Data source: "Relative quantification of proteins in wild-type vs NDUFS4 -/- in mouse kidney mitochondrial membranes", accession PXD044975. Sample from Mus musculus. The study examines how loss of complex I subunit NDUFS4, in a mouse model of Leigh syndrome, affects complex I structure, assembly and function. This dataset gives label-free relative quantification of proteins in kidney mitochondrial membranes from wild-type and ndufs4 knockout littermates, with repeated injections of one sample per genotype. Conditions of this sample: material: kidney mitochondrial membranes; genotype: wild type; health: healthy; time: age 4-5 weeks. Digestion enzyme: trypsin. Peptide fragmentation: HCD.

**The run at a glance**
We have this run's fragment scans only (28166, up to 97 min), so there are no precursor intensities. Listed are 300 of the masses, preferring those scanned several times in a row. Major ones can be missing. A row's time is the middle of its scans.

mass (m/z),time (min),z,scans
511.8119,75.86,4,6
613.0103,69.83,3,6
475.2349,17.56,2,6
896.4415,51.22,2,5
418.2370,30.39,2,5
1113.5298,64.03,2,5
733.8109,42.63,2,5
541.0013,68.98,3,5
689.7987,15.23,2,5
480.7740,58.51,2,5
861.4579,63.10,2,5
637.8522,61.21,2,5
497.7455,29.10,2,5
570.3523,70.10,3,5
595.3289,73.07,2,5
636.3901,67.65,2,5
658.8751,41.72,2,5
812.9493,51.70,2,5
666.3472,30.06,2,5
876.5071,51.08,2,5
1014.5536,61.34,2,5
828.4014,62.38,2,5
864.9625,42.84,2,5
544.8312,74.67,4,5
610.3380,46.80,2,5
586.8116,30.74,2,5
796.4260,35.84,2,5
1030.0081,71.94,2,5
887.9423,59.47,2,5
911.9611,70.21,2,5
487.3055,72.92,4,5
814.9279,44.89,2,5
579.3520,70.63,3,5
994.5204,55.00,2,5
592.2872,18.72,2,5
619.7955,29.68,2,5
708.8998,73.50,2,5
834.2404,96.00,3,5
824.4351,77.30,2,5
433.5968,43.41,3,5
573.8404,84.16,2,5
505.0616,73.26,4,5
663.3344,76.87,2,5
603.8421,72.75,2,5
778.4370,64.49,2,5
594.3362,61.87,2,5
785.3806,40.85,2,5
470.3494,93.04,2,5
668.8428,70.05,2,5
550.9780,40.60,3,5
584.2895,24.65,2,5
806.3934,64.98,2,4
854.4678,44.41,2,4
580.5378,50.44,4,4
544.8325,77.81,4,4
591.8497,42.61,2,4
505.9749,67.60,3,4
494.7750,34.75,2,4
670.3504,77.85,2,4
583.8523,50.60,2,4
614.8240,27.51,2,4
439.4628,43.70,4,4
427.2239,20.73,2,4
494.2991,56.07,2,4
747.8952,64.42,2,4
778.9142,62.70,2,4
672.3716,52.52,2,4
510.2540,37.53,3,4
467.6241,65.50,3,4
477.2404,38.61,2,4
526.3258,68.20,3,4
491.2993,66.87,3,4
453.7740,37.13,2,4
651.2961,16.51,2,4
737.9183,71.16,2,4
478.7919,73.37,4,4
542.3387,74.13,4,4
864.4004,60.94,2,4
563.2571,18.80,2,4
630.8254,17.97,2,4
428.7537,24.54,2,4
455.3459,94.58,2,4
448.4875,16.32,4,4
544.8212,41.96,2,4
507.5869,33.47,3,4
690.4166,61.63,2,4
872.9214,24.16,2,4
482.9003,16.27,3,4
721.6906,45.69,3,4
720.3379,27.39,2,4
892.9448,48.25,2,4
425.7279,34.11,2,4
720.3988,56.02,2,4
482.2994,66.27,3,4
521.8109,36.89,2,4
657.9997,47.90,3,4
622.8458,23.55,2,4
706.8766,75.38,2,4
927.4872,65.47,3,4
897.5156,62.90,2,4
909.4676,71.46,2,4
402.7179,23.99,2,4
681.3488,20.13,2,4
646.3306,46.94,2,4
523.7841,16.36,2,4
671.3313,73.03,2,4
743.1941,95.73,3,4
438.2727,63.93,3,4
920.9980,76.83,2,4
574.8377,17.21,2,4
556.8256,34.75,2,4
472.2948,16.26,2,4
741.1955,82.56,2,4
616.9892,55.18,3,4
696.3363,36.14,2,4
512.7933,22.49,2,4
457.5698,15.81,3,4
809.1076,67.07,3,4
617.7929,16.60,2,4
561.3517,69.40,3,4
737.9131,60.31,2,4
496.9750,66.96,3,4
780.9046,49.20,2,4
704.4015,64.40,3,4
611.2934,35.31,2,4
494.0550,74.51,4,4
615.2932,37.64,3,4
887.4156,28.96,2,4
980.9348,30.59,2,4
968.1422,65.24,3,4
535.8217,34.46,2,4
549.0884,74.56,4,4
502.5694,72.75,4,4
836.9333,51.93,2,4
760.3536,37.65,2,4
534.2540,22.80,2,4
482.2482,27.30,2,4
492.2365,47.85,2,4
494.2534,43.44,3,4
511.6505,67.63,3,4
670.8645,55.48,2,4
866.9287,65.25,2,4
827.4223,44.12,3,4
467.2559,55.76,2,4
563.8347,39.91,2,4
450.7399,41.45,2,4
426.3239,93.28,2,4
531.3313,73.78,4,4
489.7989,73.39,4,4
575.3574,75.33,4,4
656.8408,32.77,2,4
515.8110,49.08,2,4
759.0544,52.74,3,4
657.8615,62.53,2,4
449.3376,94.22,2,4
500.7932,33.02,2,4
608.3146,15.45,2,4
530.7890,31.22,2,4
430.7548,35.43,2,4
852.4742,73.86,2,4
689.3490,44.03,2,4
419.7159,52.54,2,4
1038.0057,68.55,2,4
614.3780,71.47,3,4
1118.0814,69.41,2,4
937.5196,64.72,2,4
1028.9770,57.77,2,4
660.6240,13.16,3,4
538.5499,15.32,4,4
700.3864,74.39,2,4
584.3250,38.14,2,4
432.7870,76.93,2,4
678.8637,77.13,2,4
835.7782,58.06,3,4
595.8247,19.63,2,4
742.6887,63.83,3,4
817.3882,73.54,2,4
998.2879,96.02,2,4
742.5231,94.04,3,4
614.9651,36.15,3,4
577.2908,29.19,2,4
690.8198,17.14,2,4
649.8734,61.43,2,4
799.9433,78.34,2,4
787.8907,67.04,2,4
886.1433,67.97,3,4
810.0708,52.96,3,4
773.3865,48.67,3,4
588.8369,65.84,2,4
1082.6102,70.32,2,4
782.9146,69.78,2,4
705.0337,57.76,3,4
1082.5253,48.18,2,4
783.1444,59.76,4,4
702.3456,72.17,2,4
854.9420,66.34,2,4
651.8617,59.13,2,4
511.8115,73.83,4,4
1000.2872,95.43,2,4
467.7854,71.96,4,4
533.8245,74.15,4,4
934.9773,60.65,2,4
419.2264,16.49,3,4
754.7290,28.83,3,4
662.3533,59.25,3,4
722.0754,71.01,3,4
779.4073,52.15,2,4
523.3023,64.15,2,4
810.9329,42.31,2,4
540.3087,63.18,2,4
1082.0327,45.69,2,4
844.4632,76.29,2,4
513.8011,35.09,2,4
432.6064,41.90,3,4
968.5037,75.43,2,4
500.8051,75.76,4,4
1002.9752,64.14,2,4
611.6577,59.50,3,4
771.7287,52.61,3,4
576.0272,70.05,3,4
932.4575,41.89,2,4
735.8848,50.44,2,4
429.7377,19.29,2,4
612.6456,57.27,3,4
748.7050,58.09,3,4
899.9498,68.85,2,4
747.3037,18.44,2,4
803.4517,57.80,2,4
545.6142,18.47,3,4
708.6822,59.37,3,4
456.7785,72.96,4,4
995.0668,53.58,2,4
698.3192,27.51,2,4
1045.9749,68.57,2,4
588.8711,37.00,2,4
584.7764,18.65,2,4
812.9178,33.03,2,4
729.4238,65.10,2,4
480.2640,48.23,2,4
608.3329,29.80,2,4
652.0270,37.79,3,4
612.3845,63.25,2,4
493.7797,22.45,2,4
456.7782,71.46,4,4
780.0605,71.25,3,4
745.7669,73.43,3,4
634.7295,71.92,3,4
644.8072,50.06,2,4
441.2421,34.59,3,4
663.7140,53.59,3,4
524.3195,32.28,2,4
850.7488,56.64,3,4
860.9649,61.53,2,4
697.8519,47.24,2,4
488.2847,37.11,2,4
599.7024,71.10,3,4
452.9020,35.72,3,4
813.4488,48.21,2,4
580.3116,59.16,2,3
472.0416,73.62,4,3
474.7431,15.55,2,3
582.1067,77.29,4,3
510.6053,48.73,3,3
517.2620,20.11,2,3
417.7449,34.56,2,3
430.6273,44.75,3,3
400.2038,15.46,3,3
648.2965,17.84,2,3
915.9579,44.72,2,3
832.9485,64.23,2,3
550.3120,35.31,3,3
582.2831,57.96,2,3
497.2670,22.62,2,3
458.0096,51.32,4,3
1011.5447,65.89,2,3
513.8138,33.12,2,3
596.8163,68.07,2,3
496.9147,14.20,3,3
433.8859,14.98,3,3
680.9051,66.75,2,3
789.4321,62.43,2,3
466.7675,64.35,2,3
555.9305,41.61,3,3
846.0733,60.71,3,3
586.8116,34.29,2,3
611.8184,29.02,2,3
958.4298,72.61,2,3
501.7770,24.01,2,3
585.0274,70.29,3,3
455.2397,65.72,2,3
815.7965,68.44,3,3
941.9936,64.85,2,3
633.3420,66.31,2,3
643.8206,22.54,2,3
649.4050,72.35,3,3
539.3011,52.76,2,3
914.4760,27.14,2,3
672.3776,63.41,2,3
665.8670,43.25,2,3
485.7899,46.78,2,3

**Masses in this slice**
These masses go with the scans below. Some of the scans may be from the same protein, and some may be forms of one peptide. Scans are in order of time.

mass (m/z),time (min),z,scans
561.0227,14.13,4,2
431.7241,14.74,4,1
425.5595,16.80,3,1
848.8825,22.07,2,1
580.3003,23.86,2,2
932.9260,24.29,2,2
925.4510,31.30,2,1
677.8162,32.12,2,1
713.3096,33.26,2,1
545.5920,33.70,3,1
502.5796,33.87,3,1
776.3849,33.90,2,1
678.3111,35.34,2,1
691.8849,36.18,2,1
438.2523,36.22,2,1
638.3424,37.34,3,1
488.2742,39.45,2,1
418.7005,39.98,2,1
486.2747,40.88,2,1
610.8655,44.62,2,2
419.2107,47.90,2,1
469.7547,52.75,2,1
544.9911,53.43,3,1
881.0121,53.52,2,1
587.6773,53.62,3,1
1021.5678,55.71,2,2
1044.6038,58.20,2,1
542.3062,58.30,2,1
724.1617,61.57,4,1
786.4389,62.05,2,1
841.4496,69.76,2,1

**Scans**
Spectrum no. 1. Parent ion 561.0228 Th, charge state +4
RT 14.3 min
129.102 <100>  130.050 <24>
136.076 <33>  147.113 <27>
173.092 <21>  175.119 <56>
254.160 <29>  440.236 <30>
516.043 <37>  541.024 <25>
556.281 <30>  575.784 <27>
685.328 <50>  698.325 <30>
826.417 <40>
ID: RPQSSEM(ox)LEQNVKEEHQR
Estimated confidence: fairly confident, 90%
From: NADH:ubiquinone oxidoreductase core subunit V3 (Ndufv3, Q3U422)
Fragment matches: 175.119 (y1), 440.236 (y3), 698.325 (y5), 826.417 (y6), 254.160 (b2), 556.281 (b5), 685.328 (b6), 575.784 (y9-17(2+))

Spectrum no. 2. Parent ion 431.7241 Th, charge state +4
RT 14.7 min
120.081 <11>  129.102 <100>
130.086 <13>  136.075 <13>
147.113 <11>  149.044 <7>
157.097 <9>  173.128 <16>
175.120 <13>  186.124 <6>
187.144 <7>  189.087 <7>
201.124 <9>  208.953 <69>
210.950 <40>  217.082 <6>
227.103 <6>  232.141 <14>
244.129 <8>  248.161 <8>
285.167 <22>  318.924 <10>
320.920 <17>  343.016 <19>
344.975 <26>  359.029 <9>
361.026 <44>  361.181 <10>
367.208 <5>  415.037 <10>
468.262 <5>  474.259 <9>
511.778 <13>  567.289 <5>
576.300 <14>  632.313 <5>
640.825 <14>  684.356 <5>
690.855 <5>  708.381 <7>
ID: KDTVEESARPHLEGR
Estimated confidence: confident, 99%
From: NADH:ubiquinone oxidoreductase core subunit V3 (Ndufv3, Q3U422)
Fragment matches: 175.120 (y1), 232.141 (y2), 361.181 (y3), 474.259 (y4), 708.381 (y6), 468.262 (y8(2+)), 511.778 (y9(2+)), 576.300 (y10(2+)), 640.825 (y11(2+)), 244.129 (b2), 567.289 (y10-18(2+)), 632.313 (y11-17(2+)), 227.103 (b2-17)

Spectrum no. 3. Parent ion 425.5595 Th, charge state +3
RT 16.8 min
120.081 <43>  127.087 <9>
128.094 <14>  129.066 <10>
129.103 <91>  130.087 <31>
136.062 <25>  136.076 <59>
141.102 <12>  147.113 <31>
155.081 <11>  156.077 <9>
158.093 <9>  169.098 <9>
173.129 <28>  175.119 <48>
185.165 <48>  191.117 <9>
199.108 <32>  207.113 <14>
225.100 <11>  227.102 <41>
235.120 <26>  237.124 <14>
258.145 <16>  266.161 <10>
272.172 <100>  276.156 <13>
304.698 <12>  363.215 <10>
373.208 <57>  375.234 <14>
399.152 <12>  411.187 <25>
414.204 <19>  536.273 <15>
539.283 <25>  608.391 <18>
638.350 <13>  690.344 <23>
ID: KPPTDVTYPEK
Estimated confidence: confident, 99%
From: NADH:ubiquinone oxidoreductase core subunit V3 (Ndufv3, Q3U422)
Fragment matches: 147.113 (y1), 276.156 (y2), 373.208 (y3), 536.273 (y4), 539.283 (b5), 638.350 (b6), 129.103 (y1-18), 130.087 (y1-17), 258.145 (y2-18), 411.187 (internal PPTD), 136.076 (imm Y)

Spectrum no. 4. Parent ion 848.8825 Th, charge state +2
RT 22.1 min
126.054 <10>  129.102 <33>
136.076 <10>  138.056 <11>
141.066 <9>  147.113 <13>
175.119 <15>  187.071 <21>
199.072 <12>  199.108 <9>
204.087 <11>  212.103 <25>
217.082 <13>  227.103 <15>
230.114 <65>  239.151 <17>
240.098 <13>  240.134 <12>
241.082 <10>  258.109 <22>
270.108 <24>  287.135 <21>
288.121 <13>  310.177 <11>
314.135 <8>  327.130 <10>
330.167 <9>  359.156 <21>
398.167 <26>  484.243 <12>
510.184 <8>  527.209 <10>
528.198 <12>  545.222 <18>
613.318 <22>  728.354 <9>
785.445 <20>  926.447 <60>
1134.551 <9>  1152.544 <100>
ID: ADTQEPEPTDTTTYK
Estimated confidence: confident, 99%
From: NADH:ubiquinone oxidoreductase core subunit V3 (Ndufv3, Q3U422)
Fragment matches: 147.113 (y1), 310.177 (y2), 613.318 (y5), 728.354 (y6), 926.447 (y8), 1152.544 (y10), 187.071 (b2), 288.121 (b3), 545.222 (b5), 129.102 (y1-18), 1134.551 (y10-18), 270.108 (b3-18), 398.167 (b4-18), 527.209 (b5-18), 528.198 (b5-17), 199.072 (internal DT-18), 199.108 (internal PT), 212.103 (internal TQ-18), 217.082 (internal DT), 227.103 (internal EP), 230.114 (internal TQ), 240.098 (internal QE-18), 258.109 (internal QE), 314.135 (internal PTD), 359.156 (internal TQE), 136.076 (imm Y)

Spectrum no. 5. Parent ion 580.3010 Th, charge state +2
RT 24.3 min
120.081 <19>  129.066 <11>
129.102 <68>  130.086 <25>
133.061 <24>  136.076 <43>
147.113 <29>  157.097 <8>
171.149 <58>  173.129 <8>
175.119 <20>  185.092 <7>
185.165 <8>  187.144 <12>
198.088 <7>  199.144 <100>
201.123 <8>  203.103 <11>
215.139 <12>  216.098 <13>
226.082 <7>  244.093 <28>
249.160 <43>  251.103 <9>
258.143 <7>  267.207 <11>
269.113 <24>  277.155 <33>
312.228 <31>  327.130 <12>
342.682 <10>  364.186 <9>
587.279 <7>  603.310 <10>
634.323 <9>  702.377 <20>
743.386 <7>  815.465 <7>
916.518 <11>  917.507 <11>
ID: N(deam)QTLVQDNVK
Estimated confidence: fairly confident, 85%
Alternative assignments: NQ(deam)TLVQDNVK, doubtful, 15%
The doubt is over which residue is modified.
From: Aquaporin-1 (Aqp1, Q02013)
Fragment matches (first sequence): 147.113 (y1), 603.310 (y5), 702.377 (y6), 815.465 (y7), 916.518 (y8), 244.093 (b2), 129.102 (y1-18), 130.086 (y1-17), 226.082 (b2-18), 327.130 (b3-18), 216.098 (a2)

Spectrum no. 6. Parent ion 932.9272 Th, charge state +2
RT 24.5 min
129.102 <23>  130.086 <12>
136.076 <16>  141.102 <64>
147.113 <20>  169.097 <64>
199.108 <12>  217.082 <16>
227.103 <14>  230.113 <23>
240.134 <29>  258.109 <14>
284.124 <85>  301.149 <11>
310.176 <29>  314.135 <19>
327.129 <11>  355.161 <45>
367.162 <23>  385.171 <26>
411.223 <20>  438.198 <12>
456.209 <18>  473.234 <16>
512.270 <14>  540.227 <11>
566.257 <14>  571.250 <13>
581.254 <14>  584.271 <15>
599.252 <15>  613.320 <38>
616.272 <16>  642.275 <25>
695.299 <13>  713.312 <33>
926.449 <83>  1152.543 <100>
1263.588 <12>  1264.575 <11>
Relative to scan 4, this peptide measures about 168.09 Da heavier. Shared peaks include scan 4's y1, y2, y5, y8 and y10. Moved by the same mass: that scan's b2 to 355.161 (b4 here), b3 to 456.209 (b5 here), b5 to 713.312 (b7 here).
ID: APADTQEPEPTDTTTYK
Estimated confidence: confident, 99%
From: NADH:ubiquinone oxidoreductase core subunit V3 (Ndufv3, Q3U422)
Fragment matches: 147.113 (y1), 310.176 (y2), 411.223 (y3), 512.270 (y4), 613.320 (y5), 926.449 (y8), 1152.543 (y10), 169.097 (b2), 240.134 (b3), 355.161 (b4), 456.209 (b5), 584.271 (b6), 713.312 (b7), 129.102 (y1-18), 130.086 (y1-17), 1263.588 (y11-18), 438.198 (b5-18), 566.257 (b6-18), 695.299 (b7-18), 141.102 (a2), 199.108 (internal PT), 217.082 (internal DT), 227.103 (internal EP), 230.113 (internal TQ), 258.109 (internal QE), 284.124 (internal PAD), 314.135 (internal PTD), 385.171 (internal PADT), 540.227 (internal PEPTD), 642.275 (internal PADTQE), 136.076 (imm Y)

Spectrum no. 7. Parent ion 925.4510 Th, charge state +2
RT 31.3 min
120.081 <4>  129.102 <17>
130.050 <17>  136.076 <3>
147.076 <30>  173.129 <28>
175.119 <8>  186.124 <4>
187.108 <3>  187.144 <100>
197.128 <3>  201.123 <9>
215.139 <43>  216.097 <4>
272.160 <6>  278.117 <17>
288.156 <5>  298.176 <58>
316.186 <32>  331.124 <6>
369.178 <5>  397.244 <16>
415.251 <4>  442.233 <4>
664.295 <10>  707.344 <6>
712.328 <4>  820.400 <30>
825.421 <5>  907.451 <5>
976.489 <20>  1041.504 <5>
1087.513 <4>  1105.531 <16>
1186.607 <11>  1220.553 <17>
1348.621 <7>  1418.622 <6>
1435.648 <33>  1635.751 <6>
ID: TITVSQDEGVRPSTTMQ
Estimated confidence: confident, 99%
From: 3-ketoacyl-CoA thiolase A, peroxisomal (Acaa1a, Q921H8) (or a close relative)
Fragment matches: 147.076 (y1), 278.117 (y2), 664.295 (y6), 820.400 (y7), 976.489 (y9), 1105.531 (y10), 1220.553 (y11), 1348.621 (y12), 1435.648 (y13), 1635.751 (y15), 215.139 (b2), 316.186 (b3), 415.251 (b4), 1186.607 (b11), 130.050 (y1-17), 1087.513 (y10-18), 1418.622 (y13-17), 197.128 (b2-18), 298.176 (b3-18), 397.244 (b4-18), 187.144 (a2), 173.129 (internal TV-28), 187.108 (internal VS), 201.123 (internal TV), 216.097 (internal SQ), 288.156 (internal TVS), 331.124 (internal SQD)

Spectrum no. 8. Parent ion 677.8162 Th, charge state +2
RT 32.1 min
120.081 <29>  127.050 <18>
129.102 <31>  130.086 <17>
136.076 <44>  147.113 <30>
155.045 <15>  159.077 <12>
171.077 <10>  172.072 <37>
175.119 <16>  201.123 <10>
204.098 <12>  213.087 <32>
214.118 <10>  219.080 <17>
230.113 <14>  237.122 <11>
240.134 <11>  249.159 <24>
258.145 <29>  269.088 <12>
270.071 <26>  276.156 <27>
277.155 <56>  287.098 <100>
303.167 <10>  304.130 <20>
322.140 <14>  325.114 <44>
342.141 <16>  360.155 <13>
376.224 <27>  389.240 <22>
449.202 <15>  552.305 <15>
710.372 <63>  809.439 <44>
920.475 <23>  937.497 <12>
ID: GNDMQVGTYIEK
Estimated confidence: confident, 99%
From: NADH-ubiquinone oxidoreductase 75 kDa subunit, mitochondrial (Ndufs1, Q91VD9)
Fragment matches: 147.113 (y1), 276.156 (y2), 389.240 (y3), 552.305 (y4), 710.372 (y6), 809.439 (y7), 937.497 (y8), 172.072 (b2), 287.098 (b3), 129.102 (y1-18), 130.086 (y1-17), 258.145 (y2-18), 920.475 (y8-17), 155.045 (b2-17), 269.088 (b3-18), 270.071 (b3-17), 159.077 (internal GT), 249.159 (internal YI-28), 277.155 (internal YI), 304.130 (internal GTY-18), 322.140 (internal GTY), 136.076 (imm Y)

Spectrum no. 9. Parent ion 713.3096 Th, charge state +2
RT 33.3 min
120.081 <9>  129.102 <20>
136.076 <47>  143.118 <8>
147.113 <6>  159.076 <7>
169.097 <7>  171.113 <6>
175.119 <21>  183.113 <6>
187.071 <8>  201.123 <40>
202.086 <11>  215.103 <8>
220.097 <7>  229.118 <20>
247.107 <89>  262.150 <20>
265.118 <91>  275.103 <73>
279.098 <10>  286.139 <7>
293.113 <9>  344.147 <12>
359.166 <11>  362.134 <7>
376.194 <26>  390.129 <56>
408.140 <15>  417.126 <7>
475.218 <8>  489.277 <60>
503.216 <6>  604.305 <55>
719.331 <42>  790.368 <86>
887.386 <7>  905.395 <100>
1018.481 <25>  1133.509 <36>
ID: EYDLDADDINSR
Estimated confidence: confident, 99%
From: Aquaporin-1 (Aqp1, Q02013)
Fragment matches: 175.119 (y1), 262.150 (y2), 376.194 (y3), 489.277 (y4), 604.305 (y5), 719.331 (y6), 790.368 (y7), 905.395 (y8), 1018.481 (y9), 1133.509 (y10), 293.113 (b2), 408.140 (b3), 359.166 (y3-17), 887.386 (y8-18), 275.103 (b2-18), 390.129 (b3-18), 503.216 (b4-18), 265.118 (a2), 159.076 (internal DA-28), 187.071 (internal DA), 201.123 (internal DL-28), 229.118 (internal DL), 279.098 (internal YD), 344.147 (internal DLD), 417.126 (internal DADD), 136.076 (imm Y)

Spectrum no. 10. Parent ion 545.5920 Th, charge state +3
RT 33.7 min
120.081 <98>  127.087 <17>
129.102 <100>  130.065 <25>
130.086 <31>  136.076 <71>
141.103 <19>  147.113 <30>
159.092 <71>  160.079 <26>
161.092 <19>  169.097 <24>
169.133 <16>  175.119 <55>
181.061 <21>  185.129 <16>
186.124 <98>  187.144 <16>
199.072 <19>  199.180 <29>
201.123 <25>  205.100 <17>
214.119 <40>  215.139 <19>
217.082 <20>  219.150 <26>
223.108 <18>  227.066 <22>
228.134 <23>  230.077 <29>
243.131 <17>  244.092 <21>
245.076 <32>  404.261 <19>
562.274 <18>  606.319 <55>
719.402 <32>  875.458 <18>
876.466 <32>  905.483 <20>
ID: EDINEEWISDKTR
Estimated confidence: confident, 99%
From: NADH-ubiquinone oxidoreductase 75 kDa subunit, mitochondrial (Ndufs1, Q91VD9)
Fragment matches: 175.119 (y1), 404.261 (y3), 606.319 (y5), 719.402 (y6), 905.483 (y7), 245.076 (b2), 227.066 (b2-18), 217.082 (a2), 159.092 (imm W)

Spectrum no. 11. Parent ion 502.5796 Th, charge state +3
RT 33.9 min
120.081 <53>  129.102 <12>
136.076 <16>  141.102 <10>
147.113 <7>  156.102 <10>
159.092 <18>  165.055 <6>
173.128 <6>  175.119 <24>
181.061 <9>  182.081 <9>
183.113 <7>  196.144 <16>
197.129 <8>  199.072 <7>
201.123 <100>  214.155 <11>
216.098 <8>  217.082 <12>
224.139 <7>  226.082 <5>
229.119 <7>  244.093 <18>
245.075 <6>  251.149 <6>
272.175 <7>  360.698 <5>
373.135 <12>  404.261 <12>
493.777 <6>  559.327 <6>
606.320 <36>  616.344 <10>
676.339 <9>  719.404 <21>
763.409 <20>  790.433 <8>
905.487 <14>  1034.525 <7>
Against scan 10, the neutral mass is about 129.04 Da lighter. The peaks in common include that scan's y1, y3, y5, y6 and y7.
ID: DINEEWISDKTR
Estimated confidence: confident, 99%
From: NADH-ubiquinone oxidoreductase 75 kDa subunit, mitochondrial (Ndufs1, Q91VD9)
Fragment matches: 175.119 (y1), 404.261 (y3), 606.320 (y5), 719.404 (y6), 905.487 (y7), 1034.525 (y8), 229.119 (b2), 201.123 (a2), 216.098 (internal NE-28), 226.082 (internal NE-18), 244.093 (internal NE), 373.135 (internal NEE), 159.092 (imm W)

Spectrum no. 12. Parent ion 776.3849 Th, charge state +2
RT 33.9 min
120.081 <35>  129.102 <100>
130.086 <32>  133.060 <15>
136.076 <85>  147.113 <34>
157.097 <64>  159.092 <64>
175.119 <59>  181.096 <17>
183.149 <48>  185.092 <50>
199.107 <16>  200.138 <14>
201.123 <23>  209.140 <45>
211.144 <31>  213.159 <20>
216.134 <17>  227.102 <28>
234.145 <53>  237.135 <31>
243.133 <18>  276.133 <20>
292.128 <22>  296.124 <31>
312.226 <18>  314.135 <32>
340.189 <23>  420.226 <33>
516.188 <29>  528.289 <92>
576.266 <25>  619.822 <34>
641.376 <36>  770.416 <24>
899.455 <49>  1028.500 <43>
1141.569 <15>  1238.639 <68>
ID: SPEPLEEELPQQR
Estimated confidence: confident, 99%
From: Large ribosomal subunit protein uL23m (Mrpl23, O35972)
Fragment matches: 175.119 (y1), 528.289 (y4), 641.376 (y5), 770.416 (y6), 899.455 (y7), 1028.500 (y8), 1238.639 (y10), 619.822 (y10(2+)), 185.092 (b2), 314.135 (b3), 296.124 (b3-18), 157.097 (a2), 340.189 (internal EPL)

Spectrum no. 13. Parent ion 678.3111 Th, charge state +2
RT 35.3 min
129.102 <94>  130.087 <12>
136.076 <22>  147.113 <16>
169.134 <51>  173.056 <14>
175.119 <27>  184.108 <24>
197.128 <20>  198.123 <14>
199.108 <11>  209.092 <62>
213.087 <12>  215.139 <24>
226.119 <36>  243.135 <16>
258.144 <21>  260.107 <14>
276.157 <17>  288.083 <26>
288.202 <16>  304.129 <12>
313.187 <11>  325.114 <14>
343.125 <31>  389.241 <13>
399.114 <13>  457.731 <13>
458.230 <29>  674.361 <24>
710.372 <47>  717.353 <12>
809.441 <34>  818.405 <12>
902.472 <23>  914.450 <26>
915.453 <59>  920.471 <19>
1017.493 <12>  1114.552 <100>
Compared with scan 8, this peptide measures about 0.99 Da heavier. Recurring here: that scan's y1, y2, y3, y6 and y7. Moved by the same mass: scan 8's b2 to 173.056, b3 to 288.083.
ID: GN(deam)DMQVGTYIEK
Estimated confidence: confident, 98%
From: NADH-ubiquinone oxidoreductase 75 kDa subunit, mitochondrial (Ndufs1, Q91VD9)
Fragment matches: 147.113 (y1), 276.157 (y2), 389.241 (y3), 710.372 (y6), 809.441 (y7), 173.056 (b2), 288.083 (b3), 129.102 (y1-18), 130.087 (y1-17), 258.144 (y2-18), 920.471 (y8-17), 136.076 (imm Y)

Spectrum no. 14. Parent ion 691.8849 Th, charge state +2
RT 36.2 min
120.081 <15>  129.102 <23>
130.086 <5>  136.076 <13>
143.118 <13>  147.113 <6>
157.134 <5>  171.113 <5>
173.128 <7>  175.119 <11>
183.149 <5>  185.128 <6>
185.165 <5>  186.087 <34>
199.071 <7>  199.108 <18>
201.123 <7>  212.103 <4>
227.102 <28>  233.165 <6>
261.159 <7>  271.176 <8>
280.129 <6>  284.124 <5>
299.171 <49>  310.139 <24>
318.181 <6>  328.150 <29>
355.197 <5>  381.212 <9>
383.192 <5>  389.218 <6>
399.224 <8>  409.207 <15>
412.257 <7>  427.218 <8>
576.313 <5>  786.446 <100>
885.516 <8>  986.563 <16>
ID: GIPETVPLSTVNR
Estimated confidence: confident, 99%
From: 3-ketoacyl-CoA thiolase A, peroxisomal (Acaa1a, Q921H8) (or a close relative)
Fragment matches: 175.119 (y1), 576.313 (y5), 786.446 (y7), 885.516 (y8), 986.563 (y9), 171.113 (b2), 143.118 (a2), 310.139 (internal PET-18), 328.150 (internal PET), 399.224 (internal PLST), 427.218 (internal PETV)

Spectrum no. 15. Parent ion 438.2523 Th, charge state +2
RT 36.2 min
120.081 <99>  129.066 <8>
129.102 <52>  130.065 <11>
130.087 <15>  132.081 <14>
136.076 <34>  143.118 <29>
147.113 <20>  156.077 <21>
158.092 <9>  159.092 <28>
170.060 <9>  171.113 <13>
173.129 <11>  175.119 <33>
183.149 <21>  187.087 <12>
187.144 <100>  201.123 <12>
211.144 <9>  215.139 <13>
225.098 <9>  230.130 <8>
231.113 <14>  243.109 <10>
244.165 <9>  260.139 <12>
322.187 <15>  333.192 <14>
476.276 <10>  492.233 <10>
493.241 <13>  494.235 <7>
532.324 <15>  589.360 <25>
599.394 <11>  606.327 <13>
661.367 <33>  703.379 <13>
ID: TLGLGTWK
Estimated confidence: tentative, 45%
Alternative assignments: none of these, tentative, 55%
From: Aldo-keto reductase family 1 member B1 (Akr1b1, P45376), if the peptide is right
Fragment matches: 147.113 (y1), 333.192 (y2), 661.367 (y6), 215.139 (b2), 129.102 (y1-18), 130.087 (y1-17), 322.187 (y6-18(2+)), 187.144 (a2), 244.165 (a3), 159.092 (imm W)

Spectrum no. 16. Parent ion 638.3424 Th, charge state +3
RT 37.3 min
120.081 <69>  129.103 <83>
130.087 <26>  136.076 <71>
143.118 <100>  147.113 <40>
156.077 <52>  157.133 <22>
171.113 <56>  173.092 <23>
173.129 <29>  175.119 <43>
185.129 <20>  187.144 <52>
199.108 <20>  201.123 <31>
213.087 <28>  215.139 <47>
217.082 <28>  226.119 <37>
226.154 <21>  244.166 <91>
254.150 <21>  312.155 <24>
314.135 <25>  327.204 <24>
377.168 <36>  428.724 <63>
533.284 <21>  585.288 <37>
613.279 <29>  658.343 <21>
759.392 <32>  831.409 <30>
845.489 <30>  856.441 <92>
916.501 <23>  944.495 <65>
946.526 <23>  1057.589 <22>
ID: AVAGPHPGGSLLPTDEGLPK
Estimated confidence: fairly confident, 90%
From: NADH:ubiquinone oxidoreductase core subunit V3 (Ndufv3, Q3U422)
Fragment matches: 147.113 (y1), 244.166 (y2), 658.343 (y6), 759.392 (y7), 856.441 (y8), 428.724 (y8(2+)), 171.113 (b2), 533.284 (b6), 831.409 (b10), 944.495 (b11), 1057.589 (b12), 129.103 (y1-18), 130.087 (y1-17), 226.154 (y2-18), 143.118 (a2), 916.501 (a11), 173.129 (internal SL-28), 199.108 (internal PT), 201.123 (internal SL), 217.082 (internal TD), 226.119 (internal AGP), 314.135 (internal PTD), 613.279 (internal PTDEGL)

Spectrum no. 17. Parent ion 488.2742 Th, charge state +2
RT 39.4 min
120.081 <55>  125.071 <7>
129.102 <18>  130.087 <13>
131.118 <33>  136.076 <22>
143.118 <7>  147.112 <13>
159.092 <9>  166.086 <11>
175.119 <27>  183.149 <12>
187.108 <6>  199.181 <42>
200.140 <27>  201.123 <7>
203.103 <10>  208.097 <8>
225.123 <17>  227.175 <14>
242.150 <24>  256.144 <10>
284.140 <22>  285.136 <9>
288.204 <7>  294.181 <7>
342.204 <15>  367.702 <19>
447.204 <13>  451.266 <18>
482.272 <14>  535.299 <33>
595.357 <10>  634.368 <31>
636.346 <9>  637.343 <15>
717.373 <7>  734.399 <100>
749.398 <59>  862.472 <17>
ID: IQPWYLR
Estimated confidence: confident, 99%
From: Prostaglandin E synthase 2 (Ptges2, Q8BWM0)
Fragment matches: 175.119 (y1), 288.204 (y2), 451.266 (y3), 637.343 (y4), 734.399 (y5), 367.702 (y5(2+)), 242.150 (b2), 717.373 (y5-17), 225.123 (b2-17), 447.204 (internal PWY), 136.076 (imm Y), 159.092 (imm W)

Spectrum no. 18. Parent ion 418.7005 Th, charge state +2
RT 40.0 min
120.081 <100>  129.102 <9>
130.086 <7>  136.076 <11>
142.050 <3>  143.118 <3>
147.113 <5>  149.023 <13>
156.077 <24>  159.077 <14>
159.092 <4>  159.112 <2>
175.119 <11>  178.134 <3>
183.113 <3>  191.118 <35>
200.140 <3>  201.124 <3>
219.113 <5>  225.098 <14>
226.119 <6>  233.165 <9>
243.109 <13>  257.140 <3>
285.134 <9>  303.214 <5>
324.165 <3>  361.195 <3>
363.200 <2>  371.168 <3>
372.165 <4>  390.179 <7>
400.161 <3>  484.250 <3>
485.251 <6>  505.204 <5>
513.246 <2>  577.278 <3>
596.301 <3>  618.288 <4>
ID: AFLDFHS
Estimated confidence: fairly confident, 95%
From: Prostaglandin E synthase 2 (Ptges2, Q8BWM0)
Fragment matches: 243.109 (y2), 390.179 (y3), 505.204 (y4), 618.288 (y5), 219.113 (b2), 225.098 (y2-18), 372.165 (y3-18), 191.118 (a2), 257.140 (internal FH-28), 285.134 (internal FH), 400.161 (internal DFH), 513.246 (internal LDFH), 120.081 (imm F)

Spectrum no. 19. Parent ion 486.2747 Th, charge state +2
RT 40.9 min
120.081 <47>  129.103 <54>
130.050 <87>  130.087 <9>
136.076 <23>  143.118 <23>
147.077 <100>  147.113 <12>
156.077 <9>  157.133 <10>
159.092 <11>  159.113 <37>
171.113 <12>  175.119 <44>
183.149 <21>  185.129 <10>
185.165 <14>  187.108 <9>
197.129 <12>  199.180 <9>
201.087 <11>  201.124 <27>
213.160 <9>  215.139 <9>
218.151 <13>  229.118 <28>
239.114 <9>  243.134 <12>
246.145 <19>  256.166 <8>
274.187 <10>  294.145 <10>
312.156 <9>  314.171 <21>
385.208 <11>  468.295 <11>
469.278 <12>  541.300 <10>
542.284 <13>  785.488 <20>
ID: VEIEAIAVQ
Estimated confidence: confident, 98%
From: 2-iminobutanoate/2-iminopropanoate deaminase (Rida, P52760)
Fragment matches: 147.077 (y1), 246.145 (y2), 229.118 (b2), 542.284 (b5), 130.050 (y1-17), 201.124 (a2), 256.166 (internal AIA), 314.171 (internal IEA), 385.208 (internal EAIA)

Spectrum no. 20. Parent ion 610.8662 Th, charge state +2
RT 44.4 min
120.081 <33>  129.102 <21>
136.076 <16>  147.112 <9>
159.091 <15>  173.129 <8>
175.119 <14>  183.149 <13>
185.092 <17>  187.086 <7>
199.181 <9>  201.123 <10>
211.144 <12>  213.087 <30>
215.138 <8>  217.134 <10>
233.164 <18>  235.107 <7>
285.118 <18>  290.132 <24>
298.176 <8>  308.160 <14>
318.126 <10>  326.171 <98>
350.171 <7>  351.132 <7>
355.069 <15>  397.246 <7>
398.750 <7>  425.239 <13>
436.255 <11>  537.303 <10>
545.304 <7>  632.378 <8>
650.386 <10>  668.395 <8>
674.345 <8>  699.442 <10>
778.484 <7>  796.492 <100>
ID: DPLVPPQLTIK
Estimated confidence: confident, 99%
From: NADH-ubiquinone oxidoreductase 75 kDa subunit, mitochondrial (Ndufs1, Q91VD9)
Fragment matches: 147.112 (y1), 699.442 (y6), 796.492 (y7), 398.750 (y7(2+)), 213.087 (b2), 326.171 (b3), 425.239 (b4), 129.102 (y1-18), 778.484 (y7-18), 308.160 (b3-18), 185.092 (a2), 298.176 (a3), 397.246 (a4), 183.149 (internal PL-28), 211.144 (internal PL), 215.138 (internal LT), 436.255 (internal PPQL), 537.303 (internal PPQLT), 632.378 (internal PLVPPQ), 650.386 (internal PPQLTI)

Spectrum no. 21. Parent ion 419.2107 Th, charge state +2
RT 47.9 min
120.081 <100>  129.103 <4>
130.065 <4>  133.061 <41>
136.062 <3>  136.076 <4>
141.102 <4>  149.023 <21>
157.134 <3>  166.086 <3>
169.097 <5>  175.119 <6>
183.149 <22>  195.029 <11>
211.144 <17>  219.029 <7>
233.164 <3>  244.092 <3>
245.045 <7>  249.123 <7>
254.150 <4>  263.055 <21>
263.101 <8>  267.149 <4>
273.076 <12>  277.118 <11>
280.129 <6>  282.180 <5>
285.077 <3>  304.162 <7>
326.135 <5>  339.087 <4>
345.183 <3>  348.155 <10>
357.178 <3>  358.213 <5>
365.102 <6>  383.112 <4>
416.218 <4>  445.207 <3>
ID: FEAPLFN
Estimated confidence: fairly confident, 95%
From: NADH-ubiquinone oxidoreductase 75 kDa subunit, mitochondrial (Ndufs1, Q91VD9)
Fragment matches: 133.061 (y1), 280.129 (y2), 277.118 (b2), 348.155 (b3), 445.207 (b4), 263.101 (y2-17), 249.123 (a2), 141.102 (internal AP-28), 169.097 (internal AP), 183.149 (internal PL-28), 211.144 (internal PL), 282.180 (internal APL), 358.213 (internal PLF), 120.081 (imm F)

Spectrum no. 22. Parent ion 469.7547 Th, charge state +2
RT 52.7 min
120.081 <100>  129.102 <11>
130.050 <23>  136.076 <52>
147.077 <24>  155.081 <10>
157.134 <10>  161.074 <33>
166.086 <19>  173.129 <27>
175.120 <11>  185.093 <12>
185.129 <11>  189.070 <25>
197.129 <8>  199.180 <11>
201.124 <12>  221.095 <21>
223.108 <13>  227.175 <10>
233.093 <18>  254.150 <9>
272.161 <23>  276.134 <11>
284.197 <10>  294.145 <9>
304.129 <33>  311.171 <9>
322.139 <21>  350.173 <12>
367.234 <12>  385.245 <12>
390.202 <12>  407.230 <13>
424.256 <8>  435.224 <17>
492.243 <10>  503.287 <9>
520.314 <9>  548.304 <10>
ID: YSALIIGMA
Estimated confidence: confident, 98%
From: ATP synthase F(0) complex subunit e, mitochondrial (Atp5me, Q06185)
Fragment matches: 221.095 (y2), 322.139 (b3), 435.224 (b4), 548.304 (b5), 233.093 (b2-18), 304.129 (b3-18), 223.108 (a2), 294.145 (a3), 407.230 (a4), 520.314 (a5), 254.150 (internal SAL-18), 272.161 (internal SAL), 284.197 (internal IIG), 385.245 (internal SALI), 136.076 (imm Y)

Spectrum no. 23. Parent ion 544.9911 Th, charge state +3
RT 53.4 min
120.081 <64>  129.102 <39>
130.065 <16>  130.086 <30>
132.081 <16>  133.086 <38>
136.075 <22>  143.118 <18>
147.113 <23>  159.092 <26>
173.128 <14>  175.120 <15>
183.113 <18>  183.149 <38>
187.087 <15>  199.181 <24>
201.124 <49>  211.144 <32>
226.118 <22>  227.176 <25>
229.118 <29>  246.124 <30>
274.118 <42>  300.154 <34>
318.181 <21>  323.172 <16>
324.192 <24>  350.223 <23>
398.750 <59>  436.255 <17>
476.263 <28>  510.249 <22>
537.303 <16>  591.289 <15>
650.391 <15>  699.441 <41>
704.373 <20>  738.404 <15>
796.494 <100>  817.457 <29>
Against scan 20, the neutral mass is about 412.23 Da heavier. The peaks in common include scan 20's y1, y6, y7 and y7(2+). Moved by the same mass: scan 20's b3 to 738.404 (b7 here).
ID: EVLADPLVPPQLTIK
Estimated confidence: fairly confident, 90%
From: NADH-ubiquinone oxidoreductase 75 kDa subunit, mitochondrial (Ndufs1, Q91VD9)
Fragment matches: 147.113 (y1), 699.441 (y6), 350.223 (y6(2+)), 796.494 (y7), 398.750 (y7(2+)), 229.118 (b2), 738.404 (b7), 129.102 (y1-18), 130.086 (y1-17), 324.192 (b3-18), 201.124 (a2), 300.154 (internal LAD), 323.172 (internal PPQ), 436.255 (internal PPQL), 537.303 (internal PPQLT), 650.391 (internal PPQLTI)

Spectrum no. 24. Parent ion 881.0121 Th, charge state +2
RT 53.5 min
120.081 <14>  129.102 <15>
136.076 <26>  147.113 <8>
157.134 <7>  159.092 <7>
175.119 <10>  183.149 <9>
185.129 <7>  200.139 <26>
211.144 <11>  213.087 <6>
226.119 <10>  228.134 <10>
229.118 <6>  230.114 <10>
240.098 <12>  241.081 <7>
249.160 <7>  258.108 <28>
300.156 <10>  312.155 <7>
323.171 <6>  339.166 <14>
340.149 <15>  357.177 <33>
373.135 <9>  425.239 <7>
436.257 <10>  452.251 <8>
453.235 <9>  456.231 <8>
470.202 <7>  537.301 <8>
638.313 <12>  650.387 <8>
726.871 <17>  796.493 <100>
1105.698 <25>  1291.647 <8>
Against scan 23, this peptide measures about 128.06 Da heavier. Shared peaks include scan 23's y1 and y7. Shifted by that mass: scan 23's b2 to 357.177 (b3 here).
ID: QEVLADPLVPPQLTIK
Estimated confidence: fairly confident, 90%
From: NADH-ubiquinone oxidoreductase 75 kDa subunit, mitochondrial (Ndufs1, Q91VD9)
Fragment matches: 147.113 (y1), 796.493 (y7), 1105.698 (y10), 258.108 (b2), 357.177 (b3), 129.102 (y1-18), 240.098 (b2-18), 241.081 (b2-17), 339.166 (b3-18), 340.149 (b3-17), 452.251 (b4-18), 453.235 (b4-17), 638.313 (b6-18), 230.114 (a2), 157.134 (internal LA-28), 183.149 (internal PL-28), 185.129 (internal LA), 211.144 (internal PL), 213.087 (internal DP), 226.119 (internal PQ), 229.118 (internal EV), 300.156 (internal LAD), 323.171 (internal PPQ), 425.239 (internal DPLV), 436.257 (internal PPQL), 537.301 (internal PPQLT), 650.387 (internal PPQLTI)

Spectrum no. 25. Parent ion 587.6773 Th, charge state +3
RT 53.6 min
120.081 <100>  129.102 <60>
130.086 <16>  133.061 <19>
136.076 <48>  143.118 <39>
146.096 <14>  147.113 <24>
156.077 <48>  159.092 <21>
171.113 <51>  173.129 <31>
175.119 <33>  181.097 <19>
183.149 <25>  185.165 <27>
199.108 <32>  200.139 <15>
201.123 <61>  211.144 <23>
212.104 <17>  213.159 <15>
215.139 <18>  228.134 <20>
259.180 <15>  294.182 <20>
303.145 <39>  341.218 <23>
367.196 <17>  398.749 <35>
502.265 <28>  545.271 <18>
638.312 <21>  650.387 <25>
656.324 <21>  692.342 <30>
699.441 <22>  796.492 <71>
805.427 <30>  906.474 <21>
Relative to scan 23, the neutral mass is about 128.06 Da heavier. Shared peaks include that scan's y1, y6, y7 and y7(2+).
ID: QEVLADPLVPPQLTIK
Estimated confidence: fairly confident, 90%
From: NADH-ubiquinone oxidoreductase 75 kDa subunit, mitochondrial (Ndufs1, Q91VD9)
Fragment matches: 147.113 (y1), 699.441 (y6), 796.492 (y7), 398.749 (y7(2+)), 656.324 (b6), 129.102 (y1-18), 130.086 (y1-17), 341.218 (y6-18(2+)), 638.312 (b6-18)

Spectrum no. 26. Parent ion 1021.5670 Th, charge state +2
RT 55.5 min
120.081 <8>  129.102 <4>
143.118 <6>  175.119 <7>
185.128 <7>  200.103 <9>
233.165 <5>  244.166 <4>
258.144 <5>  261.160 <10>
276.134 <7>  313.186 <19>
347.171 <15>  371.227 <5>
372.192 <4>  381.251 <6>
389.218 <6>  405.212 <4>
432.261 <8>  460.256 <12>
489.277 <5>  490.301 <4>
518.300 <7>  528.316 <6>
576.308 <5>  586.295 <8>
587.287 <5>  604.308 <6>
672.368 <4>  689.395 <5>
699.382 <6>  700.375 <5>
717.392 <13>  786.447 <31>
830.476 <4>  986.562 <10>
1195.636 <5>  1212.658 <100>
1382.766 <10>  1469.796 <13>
Against scan 14, this peptide measures about 659.36 Da heavier. The peaks in common include that scan's y1, y5, y7 and y9. Shifted by that mass: that scan's b2 to 830.476 (b8 here).
ID: IAQFLSGIPETVPLSTVNR
Estimated confidence: confident, 99%
From: 3-ketoacyl-CoA thiolase A, peroxisomal (Acaa1a, Q921H8) (or a close relative)
Fragment matches: 175.119 (y1), 489.277 (y4), 576.308 (y5), 689.395 (y6), 786.447 (y7), 986.562 (y9), 1212.658 (y11), 1382.766 (y13), 1469.796 (y14), 185.128 (b2), 313.186 (b3), 460.256 (b4), 717.392 (b7), 830.476 (b8), 672.368 (y6-17), 1195.636 (y11-17), 699.382 (b7-18), 432.261 (a4), 200.103 (internal AQ), 233.165 (internal FL-28), 258.144 (internal LSG), 261.160 (internal FL), 276.134 (internal QF), 347.171 (internal AQF), 371.227 (internal LSGI), 389.218 (internal QFL), 405.212 (internal FLSG), 120.081 (imm F)

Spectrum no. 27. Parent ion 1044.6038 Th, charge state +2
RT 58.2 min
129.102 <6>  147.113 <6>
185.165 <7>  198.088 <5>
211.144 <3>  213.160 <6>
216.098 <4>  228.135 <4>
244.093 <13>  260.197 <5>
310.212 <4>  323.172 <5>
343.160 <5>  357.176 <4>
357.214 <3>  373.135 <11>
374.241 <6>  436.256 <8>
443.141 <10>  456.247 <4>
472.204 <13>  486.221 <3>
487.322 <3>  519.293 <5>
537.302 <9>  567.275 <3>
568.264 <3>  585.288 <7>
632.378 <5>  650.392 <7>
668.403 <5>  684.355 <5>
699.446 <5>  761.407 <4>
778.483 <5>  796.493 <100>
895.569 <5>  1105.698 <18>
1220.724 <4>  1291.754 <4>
Relative to scan 25, the neutral mass is about 327.18 Da heavier. The peaks in common include that scan's y1, y6 and y7.
ID: LVN(deam)QEVLADPLVPPQLTIK
Estimated confidence: fairly confident, 95%
From: NADH-ubiquinone oxidoreductase 75 kDa subunit, mitochondrial (Ndufs1, Q91VD9)
Fragment matches: 147.113 (y1), 260.197 (y2), 699.446 (y6), 796.493 (y7), 895.569 (y8), 1105.698 (y10), 1220.724 (y11), 1291.754 (y12), 213.160 (b2), 456.247 (b4), 585.288 (b5), 684.355 (b6), 129.102 (y1-18), 778.483 (y7-18), 567.275 (b5-18), 568.264 (b5-17), 185.165 (a2), 211.144 (internal PL), 216.098 (internal N(deam)Q-28), 244.093 (internal N(deam)Q), 310.212 (internal PLV), 323.172 (internal PPQ), 343.160 (internal VN(deam)Q), 357.176 (internal QEV), 373.135 (internal N(deam)QE), 436.256 (internal PPQL), 472.204 (internal VN(deam)QE), 537.302 (internal PPQLT), 632.378 (internal PLVPPQ), 650.392 (internal PPQLTI)

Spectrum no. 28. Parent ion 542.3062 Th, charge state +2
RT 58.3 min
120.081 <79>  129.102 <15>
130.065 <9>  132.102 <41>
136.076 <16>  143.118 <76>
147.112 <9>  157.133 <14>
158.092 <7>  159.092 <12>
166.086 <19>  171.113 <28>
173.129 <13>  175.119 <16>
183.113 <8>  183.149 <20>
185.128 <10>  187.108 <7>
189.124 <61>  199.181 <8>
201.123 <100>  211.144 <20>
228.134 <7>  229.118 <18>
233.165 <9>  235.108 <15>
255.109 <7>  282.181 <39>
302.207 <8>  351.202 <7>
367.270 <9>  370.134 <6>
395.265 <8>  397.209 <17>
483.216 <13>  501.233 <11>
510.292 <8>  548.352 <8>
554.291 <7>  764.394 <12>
ID: DLGGSAPLAIGL
Estimated confidence: fairly confident, 90%
From: Aquaporin-1 (Aqp1, Q02013)
Fragment matches: 132.102 (y1), 189.124 (y2), 302.207 (y3), 229.118 (b2), 501.233 (b6), 171.113 (y2-18), 483.216 (b6-18), 764.394 (b9-18), 201.123 (a2), 228.134 (internal LGG), 282.181 (internal APL), 395.265 (internal PLAI)

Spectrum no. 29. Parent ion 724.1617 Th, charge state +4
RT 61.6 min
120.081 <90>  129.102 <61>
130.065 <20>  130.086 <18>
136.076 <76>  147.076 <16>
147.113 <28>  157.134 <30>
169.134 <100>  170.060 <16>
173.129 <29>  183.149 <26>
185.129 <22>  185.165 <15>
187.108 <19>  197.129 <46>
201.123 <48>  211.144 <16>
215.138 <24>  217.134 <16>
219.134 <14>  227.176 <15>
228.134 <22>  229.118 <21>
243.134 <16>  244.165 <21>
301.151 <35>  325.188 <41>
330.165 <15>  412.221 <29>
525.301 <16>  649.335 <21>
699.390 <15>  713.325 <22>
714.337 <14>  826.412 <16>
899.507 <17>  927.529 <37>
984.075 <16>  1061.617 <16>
ID: VPPVQVSPLIKFGRYSALIIGM(ox)AYGAK selected as M+2
Estimated confidence: tentative, 60%
Alternative assignments: none of these, tentative, 40%
From: ATP synthase F(0) complex subunit e, mitochondrial (Atp5me, Q06185), if the peptide is right
Fragment matches: 147.113 (y1), 713.325 (y7), 826.412 (y8), 197.129 (b2), 129.102 (y1-18), 130.086 (y1-17), 201.123 (y2-17), 649.335 (y7-64), 169.134 (a2), 325.188 (internal PVQ), 412.221 (internal QVSP), 120.081 (imm F), 136.076 (imm Y)

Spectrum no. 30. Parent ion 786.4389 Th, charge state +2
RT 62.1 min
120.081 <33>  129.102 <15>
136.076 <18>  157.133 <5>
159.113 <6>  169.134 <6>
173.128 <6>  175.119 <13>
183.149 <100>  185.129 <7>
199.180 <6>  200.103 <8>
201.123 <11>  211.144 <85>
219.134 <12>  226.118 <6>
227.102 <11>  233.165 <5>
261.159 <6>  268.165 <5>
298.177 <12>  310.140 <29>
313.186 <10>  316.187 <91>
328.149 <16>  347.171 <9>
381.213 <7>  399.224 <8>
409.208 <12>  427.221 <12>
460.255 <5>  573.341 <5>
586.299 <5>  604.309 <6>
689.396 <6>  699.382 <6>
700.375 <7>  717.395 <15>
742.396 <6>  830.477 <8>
Compared with scan 26, this peptide measures about 470.26 Da lighter. Recurring here: that scan's b2, b3, b4, b7 and b8. Moved by the same mass: that scan's y6 to 219.134 (y2 here), y7 to 316.187 (y3 here), y11 to 742.396 (y7 here).
ID: IAQFLSGIPETVPLS
Estimated confidence: confident, 99%
From: 3-ketoacyl-CoA thiolase A, peroxisomal (Acaa1a, Q921H8) (or a close relative)
Fragment matches: 219.134 (y2), 316.187 (y3), 742.396 (y7), 185.129 (b2), 313.186 (b3), 460.255 (b4), 573.341 (b5), 717.395 (b7), 830.477 (b8), 201.123 (y2-18), 298.177 (y3-18), 699.382 (b7-18), 700.375 (b7-17), 157.133 (a2), 689.396 (a7), 268.165 (internal GIP), 310.140 (internal PET-18), 328.149 (internal PET), 347.171 (internal AQF), 427.221 (internal PETV), 120.081 (imm F)

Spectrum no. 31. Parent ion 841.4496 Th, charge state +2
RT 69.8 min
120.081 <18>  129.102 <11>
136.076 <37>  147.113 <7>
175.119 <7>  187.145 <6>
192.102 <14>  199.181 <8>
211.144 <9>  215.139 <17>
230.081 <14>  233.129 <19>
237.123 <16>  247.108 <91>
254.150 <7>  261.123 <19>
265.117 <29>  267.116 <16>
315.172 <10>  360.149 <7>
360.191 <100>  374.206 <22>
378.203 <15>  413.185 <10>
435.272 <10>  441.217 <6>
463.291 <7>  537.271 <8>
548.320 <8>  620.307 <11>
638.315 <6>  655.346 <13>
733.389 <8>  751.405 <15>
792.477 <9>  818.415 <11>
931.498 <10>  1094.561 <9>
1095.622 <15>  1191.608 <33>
ID: YTLLPYLYTLMYK
Estimated confidence: confident, 99%
From: Sucrase-isomaltase, intestinal (Mgam, A0A571BF69)
Fragment matches: 147.113 (y1), 441.217 (y3), 655.346 (y5), 818.415 (y6), 931.498 (y7), 1094.561 (y8), 1191.608 (y9), 265.117 (b2), 378.203 (b3), 751.405 (b6), 129.102 (y1-18), 537.271 (y4-17), 247.108 (b2-18), 360.191 (b3-18), 733.389 (b6-18), 237.123 (a2), 187.145 (internal TL-28), 211.144 (internal LP), 215.139 (internal TL), 233.129 (internal PY-28), 261.123 (internal PY), 374.206 (internal LPY), 638.315 (internal PYLYT), 136.076 (imm Y)

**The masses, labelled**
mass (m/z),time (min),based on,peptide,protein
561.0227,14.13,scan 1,RPQSSEM(ox)LEQNVKEEHQR,Ndufv3
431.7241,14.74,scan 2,KDTVEESARPHLEGR,Ndufv3
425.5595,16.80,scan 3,KPPTDVTYPEK,Ndufv3
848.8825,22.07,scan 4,ADTQEPEPTDTTTYK,Ndufv3
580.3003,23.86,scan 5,N(deam)QTLVQDNVK (site uncertain),Aqp1
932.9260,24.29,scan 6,APADTQEPEPTDTTTYK,Ndufv3
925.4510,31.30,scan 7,TITVSQDEGVRPSTTMQ,Acaa1a (or a close relative)
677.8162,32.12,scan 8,GNDMQVGTYIEK,Ndufs1
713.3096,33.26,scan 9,EYDLDADDINSR,Aqp1
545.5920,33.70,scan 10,EDINEEWISDKTR,Ndufs1
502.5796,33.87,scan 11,DINEEWISDKTR,Ndufs1
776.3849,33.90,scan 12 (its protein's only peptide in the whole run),SPEPLEEELPQQR,Mrpl23 (rests on one peptide)
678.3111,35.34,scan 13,GN(deam)DMQVGTYIEK,Ndufs1
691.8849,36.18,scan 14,GIPETVPLSTVNR,Acaa1a (or a close relative)
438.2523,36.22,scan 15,TLGLGTWK (only a guess),"Akr1b1, if the peptide is right"
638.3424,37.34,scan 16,AVAGPHPGGSLLPTDEGLPK,Ndufv3
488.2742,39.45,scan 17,IQPWYLR,Ptges2
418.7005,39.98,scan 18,AFLDFHS,Ptges2
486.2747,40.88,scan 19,VEIEAIAVQ,Rida
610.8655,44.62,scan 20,DPLVPPQLTIK,Ndufs1
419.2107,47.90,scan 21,FEAPLFN,Ndufs1
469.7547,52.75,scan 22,YSALIIGMA,Atp5me
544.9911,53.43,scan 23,EVLADPLVPPQLTIK,Ndufs1
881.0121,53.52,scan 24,QEVLADPLVPPQLTIK,Ndufs1
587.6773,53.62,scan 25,QEVLADPLVPPQLTIK,Ndufs1
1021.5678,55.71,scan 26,IAQFLSGIPETVPLSTVNR,Acaa1a (or a close relative)
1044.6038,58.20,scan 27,LVN(deam)QEVLADPLVPPQLTIK,Ndufs1
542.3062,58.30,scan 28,DLGGSAPLAIGL,Aqp1
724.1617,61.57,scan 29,VPPVQVSPLIKFGRYSALIIGM(ox)AYGAK selected as M+2 (uncertain),"Atp5me, if the peptide is right"
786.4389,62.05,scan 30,IAQFLSGIPETVPLS,Acaa1a (or a close relative)
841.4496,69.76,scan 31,YTLLPYLYTLMYK,Mgam

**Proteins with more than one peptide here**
- Scans 1, 2, 3, 4, 6 and 16: 6 peptides of NADH:ubiquinone oxidoreductase core subunit V3 (Ndufv3, Q3U422). These scans cover residues 95-114, 214-224, 250-267, 384-398 and 416-432 of its 468 residues.
- Scans 5, 9 and 28: 3 peptides of Aquaporin-1 (Aqp1, Q02013). These scans cover residues 42-51, 163-174 and 252-263 of its 269 residues.
- Scans 7, 14, 26 and 30: 4 peptides of 3-ketoacyl-CoA thiolase A, peroxisomal (Acaa1a, Q921H8). These scans cover residues 103-121 and 239-255 of its 424 residues. Each could also come from a close relative.
- Scans 8, 10, 11, 13, 20, 21, 23, 24, 25 and 27: 8 peptides of NADH-ubiquinone oxidoreductase 75 kDa subunit, mitochondrial (Ndufs1, Q91VD9). These scans cover residues 201-212, 279-291, 409-415 and 674-692 of its 727 residues.
- Scans 17 and 18: 2 peptides of Prostaglandin E synthase 2 (Ptges2, Q8BWM0). These scans cover residues 117-123 and 358-364 of its 384 residues.